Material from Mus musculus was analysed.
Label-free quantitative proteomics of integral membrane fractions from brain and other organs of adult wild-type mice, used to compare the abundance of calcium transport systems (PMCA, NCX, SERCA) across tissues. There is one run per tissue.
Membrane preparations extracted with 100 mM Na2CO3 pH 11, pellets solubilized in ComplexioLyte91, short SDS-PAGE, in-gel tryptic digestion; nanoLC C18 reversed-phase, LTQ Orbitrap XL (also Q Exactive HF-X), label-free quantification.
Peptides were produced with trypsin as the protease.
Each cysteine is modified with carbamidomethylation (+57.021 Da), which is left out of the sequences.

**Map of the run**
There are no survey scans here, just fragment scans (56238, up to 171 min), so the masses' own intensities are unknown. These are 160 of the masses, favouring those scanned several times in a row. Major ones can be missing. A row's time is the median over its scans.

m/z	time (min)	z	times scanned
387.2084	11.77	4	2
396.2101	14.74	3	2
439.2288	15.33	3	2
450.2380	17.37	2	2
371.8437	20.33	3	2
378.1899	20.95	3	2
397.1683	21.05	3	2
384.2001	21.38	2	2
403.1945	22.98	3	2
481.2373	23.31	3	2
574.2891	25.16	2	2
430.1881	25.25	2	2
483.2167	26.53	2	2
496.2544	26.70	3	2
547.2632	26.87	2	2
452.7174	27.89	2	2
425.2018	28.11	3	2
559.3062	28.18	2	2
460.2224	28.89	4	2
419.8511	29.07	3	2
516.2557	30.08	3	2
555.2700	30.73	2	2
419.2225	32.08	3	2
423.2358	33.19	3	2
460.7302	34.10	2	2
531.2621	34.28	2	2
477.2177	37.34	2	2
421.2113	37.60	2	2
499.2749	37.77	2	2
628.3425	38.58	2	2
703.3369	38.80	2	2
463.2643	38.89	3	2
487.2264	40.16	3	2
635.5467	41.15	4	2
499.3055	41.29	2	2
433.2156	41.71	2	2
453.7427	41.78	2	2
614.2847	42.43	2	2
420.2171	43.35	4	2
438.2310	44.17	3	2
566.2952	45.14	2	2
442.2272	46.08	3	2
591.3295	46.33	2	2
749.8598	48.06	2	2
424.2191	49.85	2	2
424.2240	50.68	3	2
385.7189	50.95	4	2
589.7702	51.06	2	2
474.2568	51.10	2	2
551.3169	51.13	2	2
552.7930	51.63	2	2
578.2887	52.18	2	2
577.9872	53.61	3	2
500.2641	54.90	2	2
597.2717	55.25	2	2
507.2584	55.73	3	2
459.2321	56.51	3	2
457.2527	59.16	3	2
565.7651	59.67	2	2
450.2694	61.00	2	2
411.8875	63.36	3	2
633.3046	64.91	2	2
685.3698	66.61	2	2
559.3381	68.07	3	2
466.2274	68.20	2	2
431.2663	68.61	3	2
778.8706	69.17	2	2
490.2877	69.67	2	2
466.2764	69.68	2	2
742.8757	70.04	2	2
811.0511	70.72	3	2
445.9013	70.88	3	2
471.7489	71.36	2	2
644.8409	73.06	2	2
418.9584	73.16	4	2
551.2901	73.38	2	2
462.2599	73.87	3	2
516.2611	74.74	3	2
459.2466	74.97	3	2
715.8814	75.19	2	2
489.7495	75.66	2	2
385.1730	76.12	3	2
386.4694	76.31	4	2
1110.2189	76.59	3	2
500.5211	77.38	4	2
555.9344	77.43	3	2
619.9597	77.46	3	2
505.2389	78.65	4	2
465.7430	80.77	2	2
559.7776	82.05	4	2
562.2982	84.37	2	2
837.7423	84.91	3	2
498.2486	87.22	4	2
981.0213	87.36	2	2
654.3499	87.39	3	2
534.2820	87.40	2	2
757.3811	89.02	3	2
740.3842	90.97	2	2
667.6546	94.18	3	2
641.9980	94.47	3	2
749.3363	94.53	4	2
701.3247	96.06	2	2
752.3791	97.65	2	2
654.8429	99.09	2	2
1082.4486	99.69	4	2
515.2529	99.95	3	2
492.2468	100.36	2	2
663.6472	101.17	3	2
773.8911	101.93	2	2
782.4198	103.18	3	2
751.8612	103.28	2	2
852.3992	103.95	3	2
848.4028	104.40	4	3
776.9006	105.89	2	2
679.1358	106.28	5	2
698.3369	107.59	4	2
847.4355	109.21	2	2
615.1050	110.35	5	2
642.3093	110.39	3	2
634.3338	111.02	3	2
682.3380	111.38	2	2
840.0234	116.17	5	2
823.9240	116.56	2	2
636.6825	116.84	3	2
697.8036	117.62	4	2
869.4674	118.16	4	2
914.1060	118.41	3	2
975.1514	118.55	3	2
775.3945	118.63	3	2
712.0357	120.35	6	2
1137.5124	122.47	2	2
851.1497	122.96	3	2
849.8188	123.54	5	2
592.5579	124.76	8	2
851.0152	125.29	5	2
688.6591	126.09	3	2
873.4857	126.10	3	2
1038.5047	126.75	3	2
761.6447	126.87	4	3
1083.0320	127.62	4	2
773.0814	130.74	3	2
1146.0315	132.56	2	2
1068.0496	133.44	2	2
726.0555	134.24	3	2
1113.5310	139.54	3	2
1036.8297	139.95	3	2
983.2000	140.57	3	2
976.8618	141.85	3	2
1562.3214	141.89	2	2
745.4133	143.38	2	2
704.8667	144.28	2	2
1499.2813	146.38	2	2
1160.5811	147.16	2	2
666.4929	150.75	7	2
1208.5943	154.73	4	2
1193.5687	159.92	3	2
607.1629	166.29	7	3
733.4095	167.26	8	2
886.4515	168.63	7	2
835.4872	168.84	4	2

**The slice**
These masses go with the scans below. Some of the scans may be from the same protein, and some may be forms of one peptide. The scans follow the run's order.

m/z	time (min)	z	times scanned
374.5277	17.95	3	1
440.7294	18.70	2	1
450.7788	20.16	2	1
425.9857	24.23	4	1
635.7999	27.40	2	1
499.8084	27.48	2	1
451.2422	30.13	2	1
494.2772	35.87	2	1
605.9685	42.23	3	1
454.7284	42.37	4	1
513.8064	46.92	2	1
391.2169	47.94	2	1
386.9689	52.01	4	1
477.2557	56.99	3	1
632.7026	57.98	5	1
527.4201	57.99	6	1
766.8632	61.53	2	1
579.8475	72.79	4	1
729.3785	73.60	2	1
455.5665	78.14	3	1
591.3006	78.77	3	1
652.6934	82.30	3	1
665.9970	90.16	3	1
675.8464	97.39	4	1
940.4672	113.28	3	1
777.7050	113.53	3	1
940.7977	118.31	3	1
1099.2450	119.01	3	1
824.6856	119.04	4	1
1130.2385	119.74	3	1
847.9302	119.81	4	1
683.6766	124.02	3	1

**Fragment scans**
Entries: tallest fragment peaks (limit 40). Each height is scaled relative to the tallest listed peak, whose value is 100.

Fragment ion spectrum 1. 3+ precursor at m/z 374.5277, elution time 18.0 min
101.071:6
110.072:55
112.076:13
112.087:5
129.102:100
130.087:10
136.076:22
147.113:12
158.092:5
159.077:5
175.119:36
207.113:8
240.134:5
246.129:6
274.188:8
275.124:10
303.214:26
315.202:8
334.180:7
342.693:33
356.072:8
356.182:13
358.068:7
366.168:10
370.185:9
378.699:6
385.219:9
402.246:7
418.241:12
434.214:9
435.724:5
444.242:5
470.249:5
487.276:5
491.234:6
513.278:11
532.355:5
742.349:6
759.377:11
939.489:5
Peak identities: 175.119: y1 +R, 274.188: y2 +V, 402.246: y3 +Q, 759.377: y7, 444.242: y8 2+ +K, 158.092: y1-NH3, 385.219: y3-NH3, 513.278: y4-NH3, 742.349: y7-NH3, 435.724: y8-NH3 2+, 207.113: a2, 101.071: Imm-Q, 112.087: Imm-R-NH3, 136.076: Imm-Y
Top hit: AYKGGDQQVR
ID confidence: near certain
Protein: Branched-chain-amino-acid aminotransferase, mitochondrial (Bcat2, O35855)

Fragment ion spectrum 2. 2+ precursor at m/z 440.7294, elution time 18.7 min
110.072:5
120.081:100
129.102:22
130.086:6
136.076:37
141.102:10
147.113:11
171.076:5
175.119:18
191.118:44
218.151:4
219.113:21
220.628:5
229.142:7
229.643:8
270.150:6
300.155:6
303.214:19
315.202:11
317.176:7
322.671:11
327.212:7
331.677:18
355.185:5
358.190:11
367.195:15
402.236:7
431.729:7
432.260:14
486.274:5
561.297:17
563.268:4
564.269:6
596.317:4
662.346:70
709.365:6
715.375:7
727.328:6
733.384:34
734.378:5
Peak identities: 175.119: y1 +R, 303.214: y2 +K, 432.260: y3 +E, 561.297: y4 +E, 662.346: y5 +T, 331.677: y5 2+, 733.384: y6 +A, 367.195: y6 2+, 219.113: b2 +FA, 322.671: y5-H2O 2+, 715.375: y6-H2O, 358.190: y6-H2O 2+, 191.118: a2, 431.729: precursor-H2O 2+, 120.081: Imm-F
Top hit: FATEEKR
ID confidence: near certain
Protein: Titin (Ttn, A2ASS6)

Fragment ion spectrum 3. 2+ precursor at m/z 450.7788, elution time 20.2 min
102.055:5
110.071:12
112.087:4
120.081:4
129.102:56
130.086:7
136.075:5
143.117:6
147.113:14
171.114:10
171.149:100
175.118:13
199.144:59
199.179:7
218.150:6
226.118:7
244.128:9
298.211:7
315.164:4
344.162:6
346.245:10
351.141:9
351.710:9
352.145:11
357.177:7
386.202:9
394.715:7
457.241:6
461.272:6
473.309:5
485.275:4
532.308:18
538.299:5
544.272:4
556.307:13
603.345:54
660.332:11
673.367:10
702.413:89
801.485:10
Peak identities: 147.113: y1 +K, 218.150: y2 +A, 346.245: y3 +K, 461.272: y4 +D, 532.308: y5 +A, 603.345: y6 +A, 702.413: y7 +V, 351.710: y7 2+, 801.485: y8 +V, 199.144: b2 +VV, 298.211: b3 +V, 129.102: y1-H2O, 130.086: y1-NH3, 171.149: a2, 143.117: internal-VA-CO, 171.114: internal-VA, 244.128: internal-DK, 315.164: internal-ADK, 357.177: internal-VAAD, 386.202: internal-AADK
Top hit: VVVAADKAK
ID confidence: near certain
Protein: Titin (Ttn, A2ASS6)

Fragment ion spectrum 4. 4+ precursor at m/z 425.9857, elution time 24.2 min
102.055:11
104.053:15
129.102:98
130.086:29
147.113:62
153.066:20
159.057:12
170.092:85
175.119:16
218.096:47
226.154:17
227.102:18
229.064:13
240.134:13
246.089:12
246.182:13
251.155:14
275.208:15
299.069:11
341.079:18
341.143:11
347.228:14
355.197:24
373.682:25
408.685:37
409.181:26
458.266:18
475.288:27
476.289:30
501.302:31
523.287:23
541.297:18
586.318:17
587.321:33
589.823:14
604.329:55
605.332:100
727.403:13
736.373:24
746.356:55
Peak identities: 147.113: y1 +K, 275.208: y2 +K, 501.302: y4 +PE, 251.155: y4 2+, 727.403: y6 +PE, 541.297: y9 2+ +PKE, 589.823: y10 2+ +P, 226.154: b2 +KP, 355.197: b3 +E, 523.287: b5 +AP, 129.102: y1-H2O, 130.086: y1-NH3, 102.055: Imm-E
Top hit: KPEAPPPKEPEPEKK
ID confidence: near certain
Protein: a variant or close relative of Titin (Ttn, A2ASS6)

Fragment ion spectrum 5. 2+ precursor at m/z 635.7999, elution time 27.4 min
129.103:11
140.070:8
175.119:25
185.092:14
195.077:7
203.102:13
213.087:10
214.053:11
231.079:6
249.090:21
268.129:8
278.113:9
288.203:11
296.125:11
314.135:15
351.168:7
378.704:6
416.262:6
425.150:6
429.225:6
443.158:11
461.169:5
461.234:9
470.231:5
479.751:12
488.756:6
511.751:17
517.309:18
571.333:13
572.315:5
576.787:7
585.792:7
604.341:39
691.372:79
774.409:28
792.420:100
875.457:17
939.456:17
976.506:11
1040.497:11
Peak identities: 175.119: y1 +R, 288.203: y2 +I, 416.262: y3 +Q, 517.309: y4 +T, 604.341: y5 +S, 691.372: y6 +S, 792.420: y7 +T, 939.456: y8 +M(+15.99), 470.231: y8 2+, 1040.497: y9 +T, 774.409: y7-H2O, 875.457: y8-CH4SO, 976.506: y9-CH4SO, 511.751: y9-H2O 2+, 213.087: b2-H2O, 314.135: b3-H2O, 461.169: b4-H2O, 203.102: a2, 231.079: internal-TM(+15.99)-H2O, 249.090: internal-TM(+15.99)
Top hit: ETTM(+15.99)TSSTQIR
ID confidence: near certain
Protein: Titin (Ttn, A2ASS6)

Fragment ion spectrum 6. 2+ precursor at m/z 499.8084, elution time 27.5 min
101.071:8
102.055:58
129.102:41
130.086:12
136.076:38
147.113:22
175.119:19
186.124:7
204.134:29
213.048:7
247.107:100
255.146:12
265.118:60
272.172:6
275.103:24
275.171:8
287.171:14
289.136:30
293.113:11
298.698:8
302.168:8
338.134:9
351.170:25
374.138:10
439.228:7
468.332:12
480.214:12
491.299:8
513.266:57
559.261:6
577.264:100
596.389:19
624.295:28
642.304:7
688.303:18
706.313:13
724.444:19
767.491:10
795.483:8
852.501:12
Peak identities: 147.113: y1 +K, 204.134: y2 +G, 275.171: y3 +A, 468.332: b4, 596.389: b5 +Q, 298.698: b5 2+, 724.444: b6 +Q, 795.483: b7 +A, 852.501: b8 +G, 129.102: y1-H2O, 130.086: y1-NH3, 186.124: y2-H2O, 767.491: a7, 491.299: precursor-NH3 2+, 101.071: Imm-Q
Top hit: RLVVQQAGK
ID confidence: near certain
Protein: Obscurin (Obscn, A2AAJ9)

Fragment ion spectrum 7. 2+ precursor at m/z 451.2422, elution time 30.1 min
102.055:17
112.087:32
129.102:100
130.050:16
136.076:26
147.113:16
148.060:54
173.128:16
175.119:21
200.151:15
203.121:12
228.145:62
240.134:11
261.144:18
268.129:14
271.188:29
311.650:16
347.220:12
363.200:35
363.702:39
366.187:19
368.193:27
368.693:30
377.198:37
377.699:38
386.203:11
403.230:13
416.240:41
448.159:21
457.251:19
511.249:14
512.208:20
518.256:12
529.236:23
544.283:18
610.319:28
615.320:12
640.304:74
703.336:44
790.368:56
Peak identities: 147.113: y1 +K, 511.249: y4 +SYN, 610.319: y5 +V, 129.102: y1-H2O, 136.076: Imm-Y
Top hit: YKVSYNK
ID confidence: very likely
Protein: Titin (Ttn, A2ASS6)

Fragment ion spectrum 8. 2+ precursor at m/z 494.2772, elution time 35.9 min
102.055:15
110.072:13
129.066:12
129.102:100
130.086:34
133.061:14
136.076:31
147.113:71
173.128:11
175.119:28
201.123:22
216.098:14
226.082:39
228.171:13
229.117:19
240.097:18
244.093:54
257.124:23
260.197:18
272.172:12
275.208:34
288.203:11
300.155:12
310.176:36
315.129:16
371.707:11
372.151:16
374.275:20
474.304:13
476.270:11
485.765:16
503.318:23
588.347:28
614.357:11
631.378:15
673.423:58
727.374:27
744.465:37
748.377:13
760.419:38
Peak identities: 147.113: y1 +K, 275.208: y2 +K, 374.275: y3 +V, 503.318: y4 +E, 673.423: y6 +GI, 744.465: y7 +A, 244.093: b2 +(+27.99)-SQ, 315.129: b3 +A, 372.151: b4 +G, 129.102: y1-H2O, 130.086: y1-NH3, 226.082: b2-H2O, 216.098: a2, 485.765: precursor-NH3 2+, 129.066: internal-AG, 201.123: internal-EV-CO, 228.171: internal-VK, 229.117: internal-EV, 257.124: internal-QAG, 300.155: internal-GIE, 102.055: Imm-E
Top hit: (+27.99)-SQAGIEVKK
ID confidence: very likely
Protein: Titin (Ttn, A2ASS6)

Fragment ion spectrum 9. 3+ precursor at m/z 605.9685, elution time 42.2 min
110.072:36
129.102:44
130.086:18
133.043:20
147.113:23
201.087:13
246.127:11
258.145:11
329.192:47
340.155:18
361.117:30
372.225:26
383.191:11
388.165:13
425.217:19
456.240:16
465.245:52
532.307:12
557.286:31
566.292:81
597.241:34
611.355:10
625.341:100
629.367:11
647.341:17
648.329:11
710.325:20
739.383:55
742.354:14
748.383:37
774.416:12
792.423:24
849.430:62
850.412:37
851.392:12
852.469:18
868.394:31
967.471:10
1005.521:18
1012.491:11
Peak identities: 147.113: y1 +K, 532.307: y4 +QKE, 647.341: y5 +D, 748.383: y6 +T, 849.430: y7 +T, 425.217: y7 2+, 1005.521: y9 +GV, 597.241: b6, 710.325: b7 +L, 868.394: b9 +TG, 967.471: b10 +V, 129.102: y1-H2O, 130.086: y1-NH3, 258.145: y2-H2O, 110.072: Imm-H
Top hit: MAHEGALTGVTTDQKEK
ID confidence: near certain
Protein: Titin (Ttn, A2ASS6)
Further peaks fit a co-eluting peptide: AECLNPAQPGR/2 at m/z 606.79, with 201.087: b2, 329.192: y3, 361.117: b3, 625.341: y6, 739.383: y7, 852.469: y8, 1012.491: y9

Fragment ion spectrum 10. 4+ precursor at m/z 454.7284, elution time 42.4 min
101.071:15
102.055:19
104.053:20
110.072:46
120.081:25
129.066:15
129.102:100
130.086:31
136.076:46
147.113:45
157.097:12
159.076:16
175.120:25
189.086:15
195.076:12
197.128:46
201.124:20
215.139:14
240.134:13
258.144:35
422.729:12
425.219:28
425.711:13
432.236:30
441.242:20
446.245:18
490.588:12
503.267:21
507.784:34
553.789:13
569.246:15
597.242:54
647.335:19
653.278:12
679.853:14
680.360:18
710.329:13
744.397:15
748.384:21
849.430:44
The same neutral mass as scan 9, at another charge and at about the same time. Recurring here: that scan's b6, b7, y1, y5, y6, y7 and y7 2+.
Peak identities: 147.113: y1 +K, 647.335: y5, 748.384: y6 +T, 849.430: y7 +T, 425.219: y7 2+, 503.267: y9 2+ +GV, 553.789: y10 2+ +T, 597.242: b6, 710.329: b7 +L, 129.102: y1-H2O, 130.086: y1-NH3, 258.144: y2-H2O, 569.246: a6, 101.071: Imm-Q, 102.055: Imm-E, 104.053: Imm-M, 110.072: Imm-H
Top hit: MAHEGALTGVTTDQKEK
ID confidence: very likely
Protein: Titin (Ttn, A2ASS6)

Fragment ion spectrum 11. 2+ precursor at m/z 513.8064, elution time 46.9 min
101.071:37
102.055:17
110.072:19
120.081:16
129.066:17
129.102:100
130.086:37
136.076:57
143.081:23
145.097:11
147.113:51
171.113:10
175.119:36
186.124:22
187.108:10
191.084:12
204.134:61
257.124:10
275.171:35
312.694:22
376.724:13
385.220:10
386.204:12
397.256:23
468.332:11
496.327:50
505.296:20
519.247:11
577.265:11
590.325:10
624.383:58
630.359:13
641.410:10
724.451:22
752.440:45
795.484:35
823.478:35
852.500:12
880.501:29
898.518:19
Against scan 6, the neutral mass is about 28.00 Da heavier. Recurring here: that scan's y1, y2 and y3. Shifted by that mass, divided by the ion's charge: scan 6's b4 to 496.327, b5 to 624.383, b5 2+ to 312.694, b6 to 752.440, b7 to 823.478.
Peak identities: 147.113: y1 +K, 204.134: y2 +G, 275.171: y3 +A, 630.359: y6 +VQQ, 397.256: b3 +(+27.99)-RLV, 496.327: b4 +V, 624.383: b5 +Q, 312.694: b5 2+, 752.440: b6 +Q, 376.724: b6 2+, 823.478: b7 +A, 880.501: b8 +G, 129.102: y1-H2O, 130.086: y1-NH3, 186.124: y2-H2O, 187.108: y2-NH3, 385.220: y4-H2O, 386.204: y4-NH3, 468.332: a4, 724.451: a6, 795.484: a7, 852.500: a8, 505.296: precursor-NH3 2+, 129.066: internal-AG, 257.124: internal-QQ, 101.071: Imm-Q
Top hit: (+27.99)-RLVVQQAGK
ID confidence: likely
Protein: Obscurin (Obscn, A2AAJ9), if the peptide is right

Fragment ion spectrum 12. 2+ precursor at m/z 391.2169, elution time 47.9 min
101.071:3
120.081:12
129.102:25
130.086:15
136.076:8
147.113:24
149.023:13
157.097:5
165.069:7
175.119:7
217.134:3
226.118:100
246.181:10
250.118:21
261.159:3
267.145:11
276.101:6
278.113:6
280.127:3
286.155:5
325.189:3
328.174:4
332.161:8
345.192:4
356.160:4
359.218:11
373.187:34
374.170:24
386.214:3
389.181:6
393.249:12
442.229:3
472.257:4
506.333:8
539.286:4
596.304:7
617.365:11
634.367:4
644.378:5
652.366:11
Peak identities: 147.113: y1 +K, 246.181: y2 +V, 393.249: y3 +F, 506.333: y4 +L, 276.101: b3 +M(+15.99)GA, 389.181: b4 +L, 129.102: y1-H2O, 130.086: y1-NH3, 617.365: y6-NH3, 325.189: b4-CH4SO, 472.257: b5-CH4SO, 359.218: precursor-CH4SO 2+, 120.081: Imm-F
Top hit: M(+15.99)GALFVK
ID confidence: likely

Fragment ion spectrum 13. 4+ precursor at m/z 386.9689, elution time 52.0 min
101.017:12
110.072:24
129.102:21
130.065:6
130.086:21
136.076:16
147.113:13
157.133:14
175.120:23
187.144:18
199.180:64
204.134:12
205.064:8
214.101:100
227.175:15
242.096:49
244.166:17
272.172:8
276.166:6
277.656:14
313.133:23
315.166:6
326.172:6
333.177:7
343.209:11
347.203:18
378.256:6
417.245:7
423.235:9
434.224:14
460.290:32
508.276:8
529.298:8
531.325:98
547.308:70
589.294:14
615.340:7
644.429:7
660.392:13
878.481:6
Peak identities: 147.113: y1 +K, 878.481: y8, 508.276: y9 2+ +H, 615.340: y11 2+ +TL, 129.102: y1-H2O, 130.086: y1-NH3, 110.072: Imm-H
Top hit: TTLTLHHLSSGHLK
ID confidence: very likely
Protein: ER membrane protein complex subunit 1 (Emc1, Q8C7X2)

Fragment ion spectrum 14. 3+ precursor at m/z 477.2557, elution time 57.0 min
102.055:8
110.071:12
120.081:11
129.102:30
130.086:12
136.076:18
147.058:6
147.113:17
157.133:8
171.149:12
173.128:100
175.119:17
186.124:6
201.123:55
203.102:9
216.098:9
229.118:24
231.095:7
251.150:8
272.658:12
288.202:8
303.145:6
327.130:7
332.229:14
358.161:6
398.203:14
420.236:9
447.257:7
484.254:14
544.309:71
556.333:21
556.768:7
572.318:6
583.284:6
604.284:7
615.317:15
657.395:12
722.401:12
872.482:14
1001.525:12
Peak identities: 147.113: y1 +K, 332.229: y3 +GK, 447.257: y4 +D, 544.309: y5 +P, 272.658: y5 2+, 657.395: y6 +L, 872.482: y8 +SQ, 1001.525: y9 +E, 615.317: y11 2+ +VE, 201.123: b2 +SL, 129.102: y1-H2O, 130.086: y1-NH3, 173.128: a2, 186.124: internal-GK, 216.098: internal-SQ, 229.118: internal-VE, 358.161: internal-VEE, 398.203: internal-PDGK, 102.055: Imm-E
Top hit: SLVEESQLPDGKK
ID confidence: near certain
Protein: Titin (Ttn, A2ASS6)

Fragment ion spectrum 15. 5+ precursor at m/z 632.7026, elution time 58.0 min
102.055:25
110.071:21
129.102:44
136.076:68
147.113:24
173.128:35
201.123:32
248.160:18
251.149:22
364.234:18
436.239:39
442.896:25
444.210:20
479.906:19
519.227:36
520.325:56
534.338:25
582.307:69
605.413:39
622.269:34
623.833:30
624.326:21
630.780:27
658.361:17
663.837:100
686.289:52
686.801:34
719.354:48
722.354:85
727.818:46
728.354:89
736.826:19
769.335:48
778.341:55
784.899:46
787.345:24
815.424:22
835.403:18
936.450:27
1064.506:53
Peak identities: 147.113: y1 +K, 248.160: y2 +T, 436.239: y4 +ST, 815.424: y7 +EHI, 582.307: y10 2+ +GYK, 663.837: y11 2+ +Y, 442.896: y11 3+, 728.354: y12 2+ +E, 784.899: y13 2+ +L, 129.102: y1-H2O, 719.354: y12-H2O 2+, 622.269: b11-H2O 2+, 736.826: b13-H2O 2+, 787.345: b14-H2O 2+, 102.055: a1, 173.128: internal-IS-CO, 201.123: internal-IS, 251.149: internal-HI, 110.071: Imm-H, 136.076: Imm-Y
Top hit: EPTHVEESHSQQTTLEYGYKEHISTTK
ID confidence: very likely
Protein: Titin (Ttn, A2ASS6)

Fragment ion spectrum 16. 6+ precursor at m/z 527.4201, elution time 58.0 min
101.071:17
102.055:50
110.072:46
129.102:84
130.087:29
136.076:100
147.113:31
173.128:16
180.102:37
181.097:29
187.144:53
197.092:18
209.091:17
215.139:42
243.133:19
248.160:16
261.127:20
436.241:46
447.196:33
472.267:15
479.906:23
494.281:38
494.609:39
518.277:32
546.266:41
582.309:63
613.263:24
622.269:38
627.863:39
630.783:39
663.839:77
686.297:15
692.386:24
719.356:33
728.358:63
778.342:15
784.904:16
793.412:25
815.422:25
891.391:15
The same neutral mass as scan 15, at another charge and at about the same time. Recurring here: that scan's y1, y2, y4, y7, y10 2+, y11 2+, y12 2+ and y13 2+.
Peak identities: 147.113: y1 +K, 248.160: y2 +T, 436.241: y4 +ST, 815.422: y7 +EHI, 472.267: y8 2+ +K, 582.309: y10 2+ +GY, 663.839: y11 2+ +Y, 728.358: y12 2+ +E, 784.904: y13 2+ +L, 129.102: y1-H2O, 130.087: y1-NH3, 719.356: y12-H2O 2+, 209.091: b2-H2O, 447.196: b4-H2O, 546.266: b5-H2O, 891.391: b8-H2O, 622.269: b11-H2O 2+, 686.297: b12-H2O 2+, 102.055: a1, 187.144: internal-TL-CO, 215.139: internal-TL, 243.133: internal-LE, 101.071: Imm-Q, 110.072: Imm-H, 136.076: Imm-Y
Top hit: EPTHVEESHSQQTTLEYGYKEHISTTK
ID confidence: very likely
Protein: Titin (Ttn, A2ASS6)

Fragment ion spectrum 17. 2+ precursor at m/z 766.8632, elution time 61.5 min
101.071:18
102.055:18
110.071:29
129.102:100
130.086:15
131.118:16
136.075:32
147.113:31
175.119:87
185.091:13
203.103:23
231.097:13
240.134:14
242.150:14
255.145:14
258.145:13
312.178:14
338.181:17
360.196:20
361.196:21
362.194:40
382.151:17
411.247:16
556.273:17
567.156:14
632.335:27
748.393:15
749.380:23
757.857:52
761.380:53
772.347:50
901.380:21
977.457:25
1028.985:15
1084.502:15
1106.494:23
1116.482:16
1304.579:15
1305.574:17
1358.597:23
Peak identities: 175.119: y1 +R, 632.335: y5, 761.380: y6 +E, 977.457: y8 +TD, 1106.494: y9 +E, 556.273: b4, 772.347: b6 +TD, 901.380: b7 +E, 1116.482: b9 +SQ, 1358.597: b11 +LE, 757.857: precursor-H2O 2+, 101.071: Imm-Q, 102.055: Imm-E
Top hit: (+27.99)-RLEETDESQLER
ID confidence: toss-up
Protein: Titin (Ttn, A2ASS6), if the peptide is right

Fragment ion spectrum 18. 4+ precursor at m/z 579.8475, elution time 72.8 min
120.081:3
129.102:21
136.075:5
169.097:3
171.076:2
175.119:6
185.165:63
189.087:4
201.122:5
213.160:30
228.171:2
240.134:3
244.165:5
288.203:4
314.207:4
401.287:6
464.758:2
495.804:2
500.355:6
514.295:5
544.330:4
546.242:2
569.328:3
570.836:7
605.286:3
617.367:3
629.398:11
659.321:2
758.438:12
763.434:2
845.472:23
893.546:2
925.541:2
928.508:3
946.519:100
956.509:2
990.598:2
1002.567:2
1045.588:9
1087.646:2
Peak identities: 244.165: y2 +PK, 569.328: y5 +PEV, 893.546: y8 +PKV, 990.598: y9 +P, 495.804: y9 2+, 1087.646: y10 +P, 544.330: y10 2+, 925.541: y17 2+, 617.367: y17 3+, 228.171: b2 +KV, 129.102: y1-H2O
Top hit: KVPAAPPTKPEIPPPKVPEVPK
ID confidence: very likely
Protein: a variant or close relative of Titin (Ttn, A2ASS6)
Further peaks fit a co-eluting peptide: IVTSEEVIIR/2 at m/z 579.84, with 175.119: y1, 213.160: b2, 288.203: y2, 314.207: b3, 401.287: y3, 500.355: y4, 629.398: y5, 659.321: b6, 758.438: y6, 845.472: y7, 946.519: y8, 1045.588: y9

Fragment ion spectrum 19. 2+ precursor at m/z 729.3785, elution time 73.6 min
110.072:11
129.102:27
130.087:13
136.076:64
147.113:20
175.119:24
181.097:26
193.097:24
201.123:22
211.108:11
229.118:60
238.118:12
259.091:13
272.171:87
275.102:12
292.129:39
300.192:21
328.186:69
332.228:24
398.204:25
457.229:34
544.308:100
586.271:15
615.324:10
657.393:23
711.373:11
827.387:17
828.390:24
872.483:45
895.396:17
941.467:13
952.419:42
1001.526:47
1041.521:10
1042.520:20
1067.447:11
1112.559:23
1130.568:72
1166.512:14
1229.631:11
Relative to scan 14, the neutral mass is about 28.00 Da heavier. Recurring here: scan 14's y1, y3, y5, y6, y8, y9 and y11 2+. Shifted by that mass: that scan's b2 to 229.118.
Peak identities: 147.113: y1 +K, 332.228: y3 +GK, 544.308: y5 +PD, 657.393: y6 +L, 872.483: y8 +SQ, 1001.526: y9 +E, 1130.568: y10 +E, 1229.631: y11 +V, 615.324: y11 2+, 229.118: b2 +(+27.99)-SL, 328.186: b3 +V, 457.229: b4 +E, 586.271: b5 +E, 129.102: y1-H2O, 130.087: y1-NH3, 1112.559: y10-H2O, 211.108: b2-H2O, 1166.512: b11-NH3, 201.123: a2, 300.192: a3, 259.091: internal-EE, 398.204: internal-PDGK
Top hit: (+27.99)-SLVEESQLPDGKK
ID confidence: likely
Close rivals: S(+27.99)LVEESQLPDGKK (long shot)
The fragments leave the site open.
Protein: Titin (Ttn, A2ASS6)

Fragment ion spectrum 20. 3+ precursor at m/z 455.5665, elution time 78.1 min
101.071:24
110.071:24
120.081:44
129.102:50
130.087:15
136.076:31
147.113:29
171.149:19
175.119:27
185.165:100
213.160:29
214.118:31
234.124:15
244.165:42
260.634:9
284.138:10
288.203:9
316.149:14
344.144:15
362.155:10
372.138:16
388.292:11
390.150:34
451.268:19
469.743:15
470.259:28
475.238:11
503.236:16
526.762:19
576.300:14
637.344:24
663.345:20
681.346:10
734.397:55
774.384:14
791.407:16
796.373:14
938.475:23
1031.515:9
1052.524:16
Peak identities: 175.119: y1 +R, 288.203: y2 +L, 451.268: y3 +Y, 637.344: y4 +W, 734.397: y5 +P, 390.150: b3 +(+27.99)-HSH, 503.236: b4 +I, 316.149: b5 2+ +Q, 372.138: b3-H2O, 362.155: a3, 475.238: a4, 101.071: Imm-Q, 110.071: Imm-H, 136.076: Imm-Y
Top hit: (+27.99)-HSHIQPWYLR
ID confidence: toss-up
Close rivals: HS(+27.99)HIQPWYLR (long shot)
The fragments leave the site open.
Protein: Prostaglandin E synthase 2 (Ptges2, Q8BWM0), if the peptide is right

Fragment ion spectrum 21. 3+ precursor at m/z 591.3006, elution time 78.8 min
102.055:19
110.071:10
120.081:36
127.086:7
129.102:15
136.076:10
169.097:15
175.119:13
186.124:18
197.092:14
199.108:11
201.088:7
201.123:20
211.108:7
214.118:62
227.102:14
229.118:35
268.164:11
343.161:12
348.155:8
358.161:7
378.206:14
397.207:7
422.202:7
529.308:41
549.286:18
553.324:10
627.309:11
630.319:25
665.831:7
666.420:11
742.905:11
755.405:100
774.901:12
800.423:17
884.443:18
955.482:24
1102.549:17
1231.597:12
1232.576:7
Peak identities: 529.308: y4, 755.405: y6 +PE, 378.206: y6 2+, 884.443: y7 +E, 955.482: y8 +A, 1102.549: y9 +F, 1231.597: y10 +E, 665.831: y11 2+ +V, 214.118: b2 +VN, 129.102: y1-H2O, 197.092: b2-NH3, 186.124: a2, 199.108: internal-EP-CO, 201.088: internal-AE, 201.123: internal-VE-CO, 211.108: internal-VE-H2O, 227.102: internal-EP, 229.118: internal-VE, 343.161: internal-NVE, 348.155: internal-EFA, 358.161: internal-EVE, 102.055: Imm-E, 120.081: Imm-F
Top hit: VNVEVEFAEPEPERK
ID confidence: near certain
Protein: Titin (Ttn, A2ASS6)

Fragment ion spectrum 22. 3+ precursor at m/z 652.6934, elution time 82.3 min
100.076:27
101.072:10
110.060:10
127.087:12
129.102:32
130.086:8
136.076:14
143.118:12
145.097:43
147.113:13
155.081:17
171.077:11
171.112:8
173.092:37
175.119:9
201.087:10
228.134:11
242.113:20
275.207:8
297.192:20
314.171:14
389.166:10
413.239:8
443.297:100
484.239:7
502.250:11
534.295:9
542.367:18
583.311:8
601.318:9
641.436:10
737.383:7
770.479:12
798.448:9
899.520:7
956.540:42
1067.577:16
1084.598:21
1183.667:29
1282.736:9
Peak identities: 147.113: y1 +K, 275.207: y2 +K, 443.297: y4 +PA, 542.367: y5 +V, 641.436: y6 +V, 770.479: y7 +E, 899.520: y8 +E, 956.540: y9 +G, 1084.598: y10 +Q, 1183.667: y11 +V, 1282.736: y12 +V, 798.448: y15 2+ +AEL, 173.092: b2 +AT, 129.102: y1-H2O, 130.086: y1-NH3, 1067.577: y10-NH3, 534.295: y10-NH3 2+, 155.081: b2-H2O, 242.113: b3-H2O, 145.097: a2, 201.087: internal-AE, 228.134: internal-VQ, 297.192: internal-PAK, 314.171: internal-AEL, 389.166: internal-STAE, 413.239: internal-AELV, 101.072: Imm-Q
Top hit: ATSTAELVVQGEEVVPAKK
ID confidence: near certain
Protein: Titin (Ttn, A2ASS6)

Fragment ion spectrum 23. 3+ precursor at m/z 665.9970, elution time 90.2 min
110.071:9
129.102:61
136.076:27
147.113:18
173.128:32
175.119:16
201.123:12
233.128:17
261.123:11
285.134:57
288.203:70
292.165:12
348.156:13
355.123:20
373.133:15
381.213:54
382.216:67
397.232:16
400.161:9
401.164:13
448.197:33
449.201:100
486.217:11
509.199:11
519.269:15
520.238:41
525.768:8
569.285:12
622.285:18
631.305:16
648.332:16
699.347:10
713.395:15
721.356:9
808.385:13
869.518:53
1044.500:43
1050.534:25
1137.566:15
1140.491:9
Peak identities: 175.119: y1 +R, 1050.534: y9, 525.768: y9 2+, 1137.566: y10 +S, 569.285: y10 2+, 699.347: y12 2+ +PY, 373.133: b3 +EEN, 486.217: b4 +L, 355.123: b3-H2O, 110.071: Imm-H, 136.076: Imm-Y
Top hit: EENLIPYSPDVQVHAER
ID confidence: very likely
Protein: ER membrane protein complex subunit 1 (Emc1, Q8C7X2)

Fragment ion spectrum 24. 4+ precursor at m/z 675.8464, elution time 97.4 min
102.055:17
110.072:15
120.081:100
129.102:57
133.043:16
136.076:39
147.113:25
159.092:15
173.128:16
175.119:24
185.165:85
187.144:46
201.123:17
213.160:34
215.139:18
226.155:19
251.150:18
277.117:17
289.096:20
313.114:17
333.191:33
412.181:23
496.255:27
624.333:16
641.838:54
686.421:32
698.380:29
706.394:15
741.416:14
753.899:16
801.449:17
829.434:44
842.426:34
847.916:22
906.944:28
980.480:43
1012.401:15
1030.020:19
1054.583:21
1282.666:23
Peak identities: 147.113: y1 +K, 333.191: y2 +W, 496.255: y3 +Y, 829.434: y6 +PHV, 1054.583: y8 +PK, 1282.666: y11 +GGN, 641.838: y11 2+, 698.380: y12 2+ +I, 842.426: y14 2+ +CQ, 906.944: y15 2+ +E, 980.480: y16 2+ +F, 1030.020: y17 2+ +V, 213.160: b2 +LV, 741.416: b8, 129.102: y1-H2O, 753.899: y13-NH3 2+, 624.333: b7-H2O, 185.165: a2, 226.155: internal-PK, 277.117: internal-FE, 289.096: internal-CQ, 102.055: Imm-E, 110.072: Imm-H, 120.081: Imm-F, 133.043: Imm-C(cam), 136.076: Imm-Y, 159.092: Imm-W
Top hit: LVEGGSVVFECQIGGNPKPHVYWK
ID confidence: near certain
Protein: Titin (Ttn, A2ASS6)

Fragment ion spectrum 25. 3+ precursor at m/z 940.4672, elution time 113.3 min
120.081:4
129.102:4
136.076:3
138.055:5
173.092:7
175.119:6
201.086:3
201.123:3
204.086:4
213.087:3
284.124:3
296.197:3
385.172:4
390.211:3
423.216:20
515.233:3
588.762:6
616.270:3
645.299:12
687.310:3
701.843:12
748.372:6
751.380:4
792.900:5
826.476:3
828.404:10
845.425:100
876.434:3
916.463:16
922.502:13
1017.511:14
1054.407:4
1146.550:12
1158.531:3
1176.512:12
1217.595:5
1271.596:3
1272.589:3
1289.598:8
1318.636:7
Peak identities: 175.119: y1 +R, 390.211: y3 +SQ, 748.372: y6 +PNF, 845.425: y7 +P, 423.216: y7 2+, 916.463: y8 +A, 1017.511: y9 +T, 1146.550: y10 +E, 1217.595: y11 +A, 1318.636: y12 +T, 173.092: b2 +AT, 616.270: b7, 687.310: b8 +A, 1176.512: b13, 1289.598: b14 +L, 828.404: y7-NH3, 1271.596: b14-H2O, 201.086: internal-AE, 201.123: internal-VT, 120.081: Imm-F, 1272.589: b14-H2O 13C
Top hit: ATNGSGQATSTAELLVTAETAPPNFSQR
ID confidence: near certain
Protein: Titin (Ttn, A2ASS6)

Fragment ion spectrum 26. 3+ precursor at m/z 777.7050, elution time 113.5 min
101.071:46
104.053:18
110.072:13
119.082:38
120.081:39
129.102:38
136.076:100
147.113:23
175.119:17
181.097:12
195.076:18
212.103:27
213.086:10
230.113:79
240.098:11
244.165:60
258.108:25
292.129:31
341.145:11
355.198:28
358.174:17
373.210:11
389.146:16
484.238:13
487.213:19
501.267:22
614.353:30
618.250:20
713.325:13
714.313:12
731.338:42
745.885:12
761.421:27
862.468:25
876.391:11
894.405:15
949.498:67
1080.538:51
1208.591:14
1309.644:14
Peak identities: 147.113: y1 +K, 244.165: y2 +P, 373.210: y3 +E, 501.267: y4 +Q, 614.353: y5 +I, 761.421: y6 +F, 862.468: y7 +T, 949.498: y8 +S, 1080.538: y9 +M, 1208.591: y10 +Q, 1309.644: y11 +T, 230.113: b2 +TQ, 358.174: b3 +Q, 487.213: b4 +E, 618.250: b5 +M, 731.338: b6 +L, 894.405: b7 +Y, 129.102: y1-H2O, 355.198: y3-H2O, 484.238: y4-NH3, 212.103: b2-H2O, 213.086: b2-NH3, 341.145: b3-NH3, 713.325: b6-H2O, 714.313: b6-NH3, 876.391: b7-H2O, 240.098: internal-QE-H2O, 258.108: internal-QE, 292.129: internal-YQ, 389.146: internal-QEM, 101.071: Imm-Q, 104.053: Imm-M, 120.081: Imm-F, 136.076: Imm-Y
Top hit: TQQEMLYQTQMSTFIQEPK
ID confidence: near certain
Protein: Titin (Ttn, A2ASS6)

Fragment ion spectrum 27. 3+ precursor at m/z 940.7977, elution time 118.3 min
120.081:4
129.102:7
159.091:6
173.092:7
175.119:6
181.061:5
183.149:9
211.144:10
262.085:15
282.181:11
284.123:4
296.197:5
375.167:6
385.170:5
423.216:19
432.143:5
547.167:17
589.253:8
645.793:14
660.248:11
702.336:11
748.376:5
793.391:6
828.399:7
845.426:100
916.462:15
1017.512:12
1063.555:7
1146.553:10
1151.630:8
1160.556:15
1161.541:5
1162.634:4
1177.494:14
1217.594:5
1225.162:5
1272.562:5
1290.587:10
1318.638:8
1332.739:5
Relative to scan 25, the neutral mass is about 0.99 Da heavier. The peaks in common include that scan's y6, y7, y7 2+, y8, y9, y10, y11 and y12. Shifted by that mass: that scan's b13 to 1177.494, b14 to 1290.587.
Peak identities: 175.119: y1 +R, 748.376: y6, 845.426: y7 +P, 423.216: y7 2+, 916.462: y8 +A, 1017.512: y9 +T, 1146.553: y10 +E, 1217.594: y11 +A, 1318.638: y12 +T, 173.092: b2 +AT, 1177.494: b13, 1290.587: b14 +L, 828.399: y7-NH3, 1272.562: b14-H2O, 120.081: Imm-F
Top hit: ATN(+0.98)GSGQATSTAELLVTAETAPPNFSQR
ID confidence: likely
Protein: Titin (Ttn, A2ASS6), if the peptide is right

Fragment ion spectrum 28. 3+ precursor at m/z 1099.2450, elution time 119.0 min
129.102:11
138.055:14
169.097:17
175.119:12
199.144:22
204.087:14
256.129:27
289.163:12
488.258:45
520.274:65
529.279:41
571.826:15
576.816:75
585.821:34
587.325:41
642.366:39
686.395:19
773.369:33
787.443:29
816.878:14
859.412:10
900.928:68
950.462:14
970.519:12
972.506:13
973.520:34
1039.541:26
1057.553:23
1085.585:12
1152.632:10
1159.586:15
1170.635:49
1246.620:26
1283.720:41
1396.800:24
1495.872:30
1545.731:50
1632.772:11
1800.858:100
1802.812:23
Peak identities: 175.119: y1 +R, 289.163: y2 +N, 488.258: y4 +AQ, 587.325: y5 +V, 686.395: y6 +V, 787.443: y7 +T, 973.520: y8 +W, 1159.586: y10 +GE, 1246.620: y11 +S, 1545.731: y14 +PSD, 773.369: y14 2+, 1632.772: y15 +S, 816.878: y15 2+, 1800.858: y17 +PA, 900.928: y17 2+, 950.462: y18 2+ +V, 199.144: b2 +VV, 970.519: b9, 1057.553: b10 +S, 529.279: b10 2+, 1170.635: b11 +L, 585.821: b11 2+, 1283.720: b12 +I, 642.366: b12 2+, 1396.800: b13 +I, 1495.872: b14 +V, 1039.541: b10-H2O, 520.274: b10-H2O 2+, 1152.632: b11-H2O, 576.816: b11-H2O 2+, 169.097: internal-PA, 256.129: internal-PAS
Top hit: VVIKEDGTQSLIIVPASPSDSGEWTVVAQNR
ID confidence: near certain
Protein: Titin (Ttn, A2ASS6)

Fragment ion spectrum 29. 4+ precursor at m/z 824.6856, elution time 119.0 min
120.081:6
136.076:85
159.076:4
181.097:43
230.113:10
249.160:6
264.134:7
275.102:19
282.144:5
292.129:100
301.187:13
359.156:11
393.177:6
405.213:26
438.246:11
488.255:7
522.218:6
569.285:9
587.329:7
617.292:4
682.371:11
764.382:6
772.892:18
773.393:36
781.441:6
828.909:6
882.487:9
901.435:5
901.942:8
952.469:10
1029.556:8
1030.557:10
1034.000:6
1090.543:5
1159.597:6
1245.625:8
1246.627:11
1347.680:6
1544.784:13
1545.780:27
The same neutral mass as scan 28, in a different charge state and at about the same time. Recurring here: that scan's y4, y5, y10 and y11.
Peak identities: 488.255: y4, 587.329: y5 +V, 1159.597: y10, 1246.627: y11 +S
Top hit: VVIKEDGTQSLIIVPASPSDSGEWTVVAQNR
ID confidence: toss-up
Protein: Titin (Ttn, A2ASS6), if the peptide is right
Further peaks fit a co-eluting peptide: YQLYTGAEPTTSEFTVLMHGPK/3 at m/z 824.07, with 292.129: b2, 301.187: y3, 405.213: b3, 438.246: y4, 569.285: y5, 682.371: y6, 781.441: y7, 882.487: y8, 1029.556: y9, 1245.625: y11, 1544.784: y14

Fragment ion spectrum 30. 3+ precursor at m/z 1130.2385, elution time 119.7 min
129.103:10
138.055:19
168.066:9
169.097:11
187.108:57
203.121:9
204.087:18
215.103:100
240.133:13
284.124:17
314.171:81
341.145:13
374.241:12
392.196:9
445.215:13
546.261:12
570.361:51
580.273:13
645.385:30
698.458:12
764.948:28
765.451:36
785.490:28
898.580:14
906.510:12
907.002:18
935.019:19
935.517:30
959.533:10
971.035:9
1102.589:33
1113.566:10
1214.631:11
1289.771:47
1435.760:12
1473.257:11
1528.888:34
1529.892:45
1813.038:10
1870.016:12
Peak identities: 374.241: y3 +VQK, 570.361: y5 +PV, 698.458: y6 +K, 785.490: y7 +S, 898.580: y8 +I, 1289.771: y11 +PFF, 645.385: y11 2+, 1528.888: y14 +PAA, 764.948: y14 2+, 906.510: y17 2+ +PGE, 935.019: y18 2+ +G, 215.103: b2 +DV, 314.171: b3 +V, 445.215: b4 +M, 546.261: b5 +T, 129.103: y1-H2O, 187.108: a2, 169.097: internal-PA, 240.133: internal-PAA, 284.124: internal-PGE, 341.145: internal-GPGE, 392.196: internal-PFF, 765.451: y14 2+ 13C, 935.517: y18 2+ 13C, 1529.892: y14 13C
Top hit: DVVMTDTSITEEQAGPGEPAAPFFISKPVVQK
ID confidence: very likely
Protein: Titin (Ttn, A2ASS6)

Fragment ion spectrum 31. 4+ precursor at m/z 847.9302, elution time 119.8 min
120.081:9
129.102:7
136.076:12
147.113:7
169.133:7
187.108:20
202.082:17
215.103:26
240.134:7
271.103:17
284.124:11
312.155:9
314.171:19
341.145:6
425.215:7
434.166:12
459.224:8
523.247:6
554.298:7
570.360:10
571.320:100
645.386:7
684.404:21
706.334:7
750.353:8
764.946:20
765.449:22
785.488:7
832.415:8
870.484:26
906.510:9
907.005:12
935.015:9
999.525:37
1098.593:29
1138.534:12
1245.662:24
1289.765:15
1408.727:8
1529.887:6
The same neutral mass as scan 30, in a different charge state and at about the same time. Recurring here: that scan's b3, y5, y7, y11, y11 2+, y14 2+, y17 2+ and y18 2+.
Peak identities: 147.113: y1 +K, 570.360: y5, 785.488: y7 +SK, 1289.765: y11, 645.386: y11 2+, 764.946: y14 2+ +PAA, 906.510: y17 2+ +PGE, 935.015: y18 2+ +G, 215.103: b2 +DV, 314.171: b3 +V, 129.102: y1-H2O, 187.108: a2, 240.134: internal-PAA, 284.124: internal-PGE, 341.145: internal-GPGE, 523.247: internal-PGEPAA, 120.081: Imm-F, 765.449: y14 2+ 13C, 907.005: y17 2+ 13C
Top hit: DVVMTDTSITEEQAGPGEPAAPFFISKPVVQK
ID confidence: very likely
Protein: Titin (Ttn, A2ASS6)
Further peaks fit a co-eluting peptide: NSSYFVEWIPNNVK/2 at m/z 848.92, with 202.082: b2, 571.320: y5, 684.404: y6, 870.484: y7, 999.525: y8, 1098.593: y9, 1245.662: y10, 1408.727: y11

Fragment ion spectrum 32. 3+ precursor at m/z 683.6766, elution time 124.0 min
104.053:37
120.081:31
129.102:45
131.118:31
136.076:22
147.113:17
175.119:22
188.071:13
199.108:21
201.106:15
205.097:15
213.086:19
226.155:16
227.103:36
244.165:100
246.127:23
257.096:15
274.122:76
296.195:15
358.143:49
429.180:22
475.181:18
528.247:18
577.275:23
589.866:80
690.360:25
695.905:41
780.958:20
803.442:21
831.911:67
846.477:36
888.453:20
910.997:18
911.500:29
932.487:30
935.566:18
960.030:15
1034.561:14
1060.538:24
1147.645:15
Peak identities: 175.119: y1 +R, 577.275: y4 +ECI, 690.360: y5 +L, 803.442: y6 +L, 932.487: y7 +E, 1060.538: y8 +Q, 831.911: y13 2+, 888.453: y14 2+ +L, 274.122: b2 +LC, 246.127: a2, 475.181: internal-PDFD, 120.081: Imm-F
Top hit: LCLPDFDKQELLECIR
ID confidence: near certain
Protein: Branched-chain-amino-acid aminotransferase, mitochondrial (Bcat2, O35855)

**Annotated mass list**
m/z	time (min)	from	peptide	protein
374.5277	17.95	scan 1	AYKGGDQQVR	Bcat2
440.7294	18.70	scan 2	FATEEKR	Ttn
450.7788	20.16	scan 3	VVVAADKAK	Ttn
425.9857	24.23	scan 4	KPEAPPPKEPEPEKK	a variant or close relative of Ttn
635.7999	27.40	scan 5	ETTM(+15.99)TSSTQIR	Ttn
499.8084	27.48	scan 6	RLVVQQAGK	Obscn
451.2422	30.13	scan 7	YKVSYNK	Ttn
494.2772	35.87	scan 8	(+27.99)-SQAGIEVKK	Ttn
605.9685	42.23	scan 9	MAHEGALTGVTTDQKEK	Ttn
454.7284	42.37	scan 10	MAHEGALTGVTTDQKEK	Ttn
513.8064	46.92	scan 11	(+27.99)-RLVVQQAGK (uncertain)	Obscn, if the peptide is right
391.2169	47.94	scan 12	M(+15.99)GALFVK (uncertain)	-
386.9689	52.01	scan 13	TTLTLHHLSSGHLK	Emc1
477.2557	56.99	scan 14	SLVEESQLPDGKK	Ttn
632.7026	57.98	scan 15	EPTHVEESHSQQTTLEYGYKEHISTTK	Ttn
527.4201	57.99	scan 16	EPTHVEESHSQQTTLEYGYKEHISTTK	Ttn
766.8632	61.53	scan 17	(+27.99)-RLEETDESQLER (uncertain)	Ttn, if the peptide is right
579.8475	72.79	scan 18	KVPAAPPTKPEIPPPKVPEVPK	a variant or close relative of Ttn
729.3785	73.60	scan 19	(+27.99)-SLVEESQLPDGKK (site uncertain)	Ttn
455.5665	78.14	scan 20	(+27.99)-HSHIQPWYLR (only a guess)	Ptges2, if the peptide is right
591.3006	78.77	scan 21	VNVEVEFAEPEPERK	Ttn
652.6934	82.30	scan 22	ATSTAELVVQGEEVVPAKK	Ttn
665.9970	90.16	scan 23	EENLIPYSPDVQVHAER	Emc1
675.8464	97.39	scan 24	LVEGGSVVFECQIGGNPKPHVYWK	Ttn
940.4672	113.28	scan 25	ATNGSGQATSTAELLVTAETAPPNFSQR	Ttn
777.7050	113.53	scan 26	TQQEMLYQTQMSTFIQEPK	Ttn
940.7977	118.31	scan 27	ATN(+0.98)GSGQATSTAELLVTAETAPPNFSQR (uncertain)	Ttn, if the peptide is right
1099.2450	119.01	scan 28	VVIKEDGTQSLIIVPASPSDSGEWTVVAQNR	Ttn
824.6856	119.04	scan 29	VVIKEDGTQSLIIVPASPSDSGEWTVVAQNR (uncertain)	Ttn, if the peptide is right
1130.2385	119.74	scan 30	DVVMTDTSITEEQAGPGEPAAPFFISKPVVQK	Ttn
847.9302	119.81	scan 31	DVVMTDTSITEEQAGPGEPAAPFFISKPVVQK	Ttn
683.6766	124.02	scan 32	LCLPDFDKQELLECIR	Bcat2

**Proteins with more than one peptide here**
- Scans 1 and 32: 2 peptides of Branched-chain-amino-acid aminotransferase, mitochondrial (Bcat2, O35855). These scans cover residues 108-117 and 135-150 of its 393 residues.
- Scans 2, 3, 4, 5, 7, 8, 9, 10, 14, 15, 16, 18, 19, 21, 22, 24, 25, 26, 28, 30 and 31: 17 peptides of Titin (Ttn, A2ASS6) or of its close relatives. Scans 17, 27 and 29 may belong here too.
- Scans 13 and 23: 2 peptides of ER membrane protein complex subunit 1 (Emc1, Q8C7X2). These scans cover residues 150-163 and 896-912 of its 997 residues.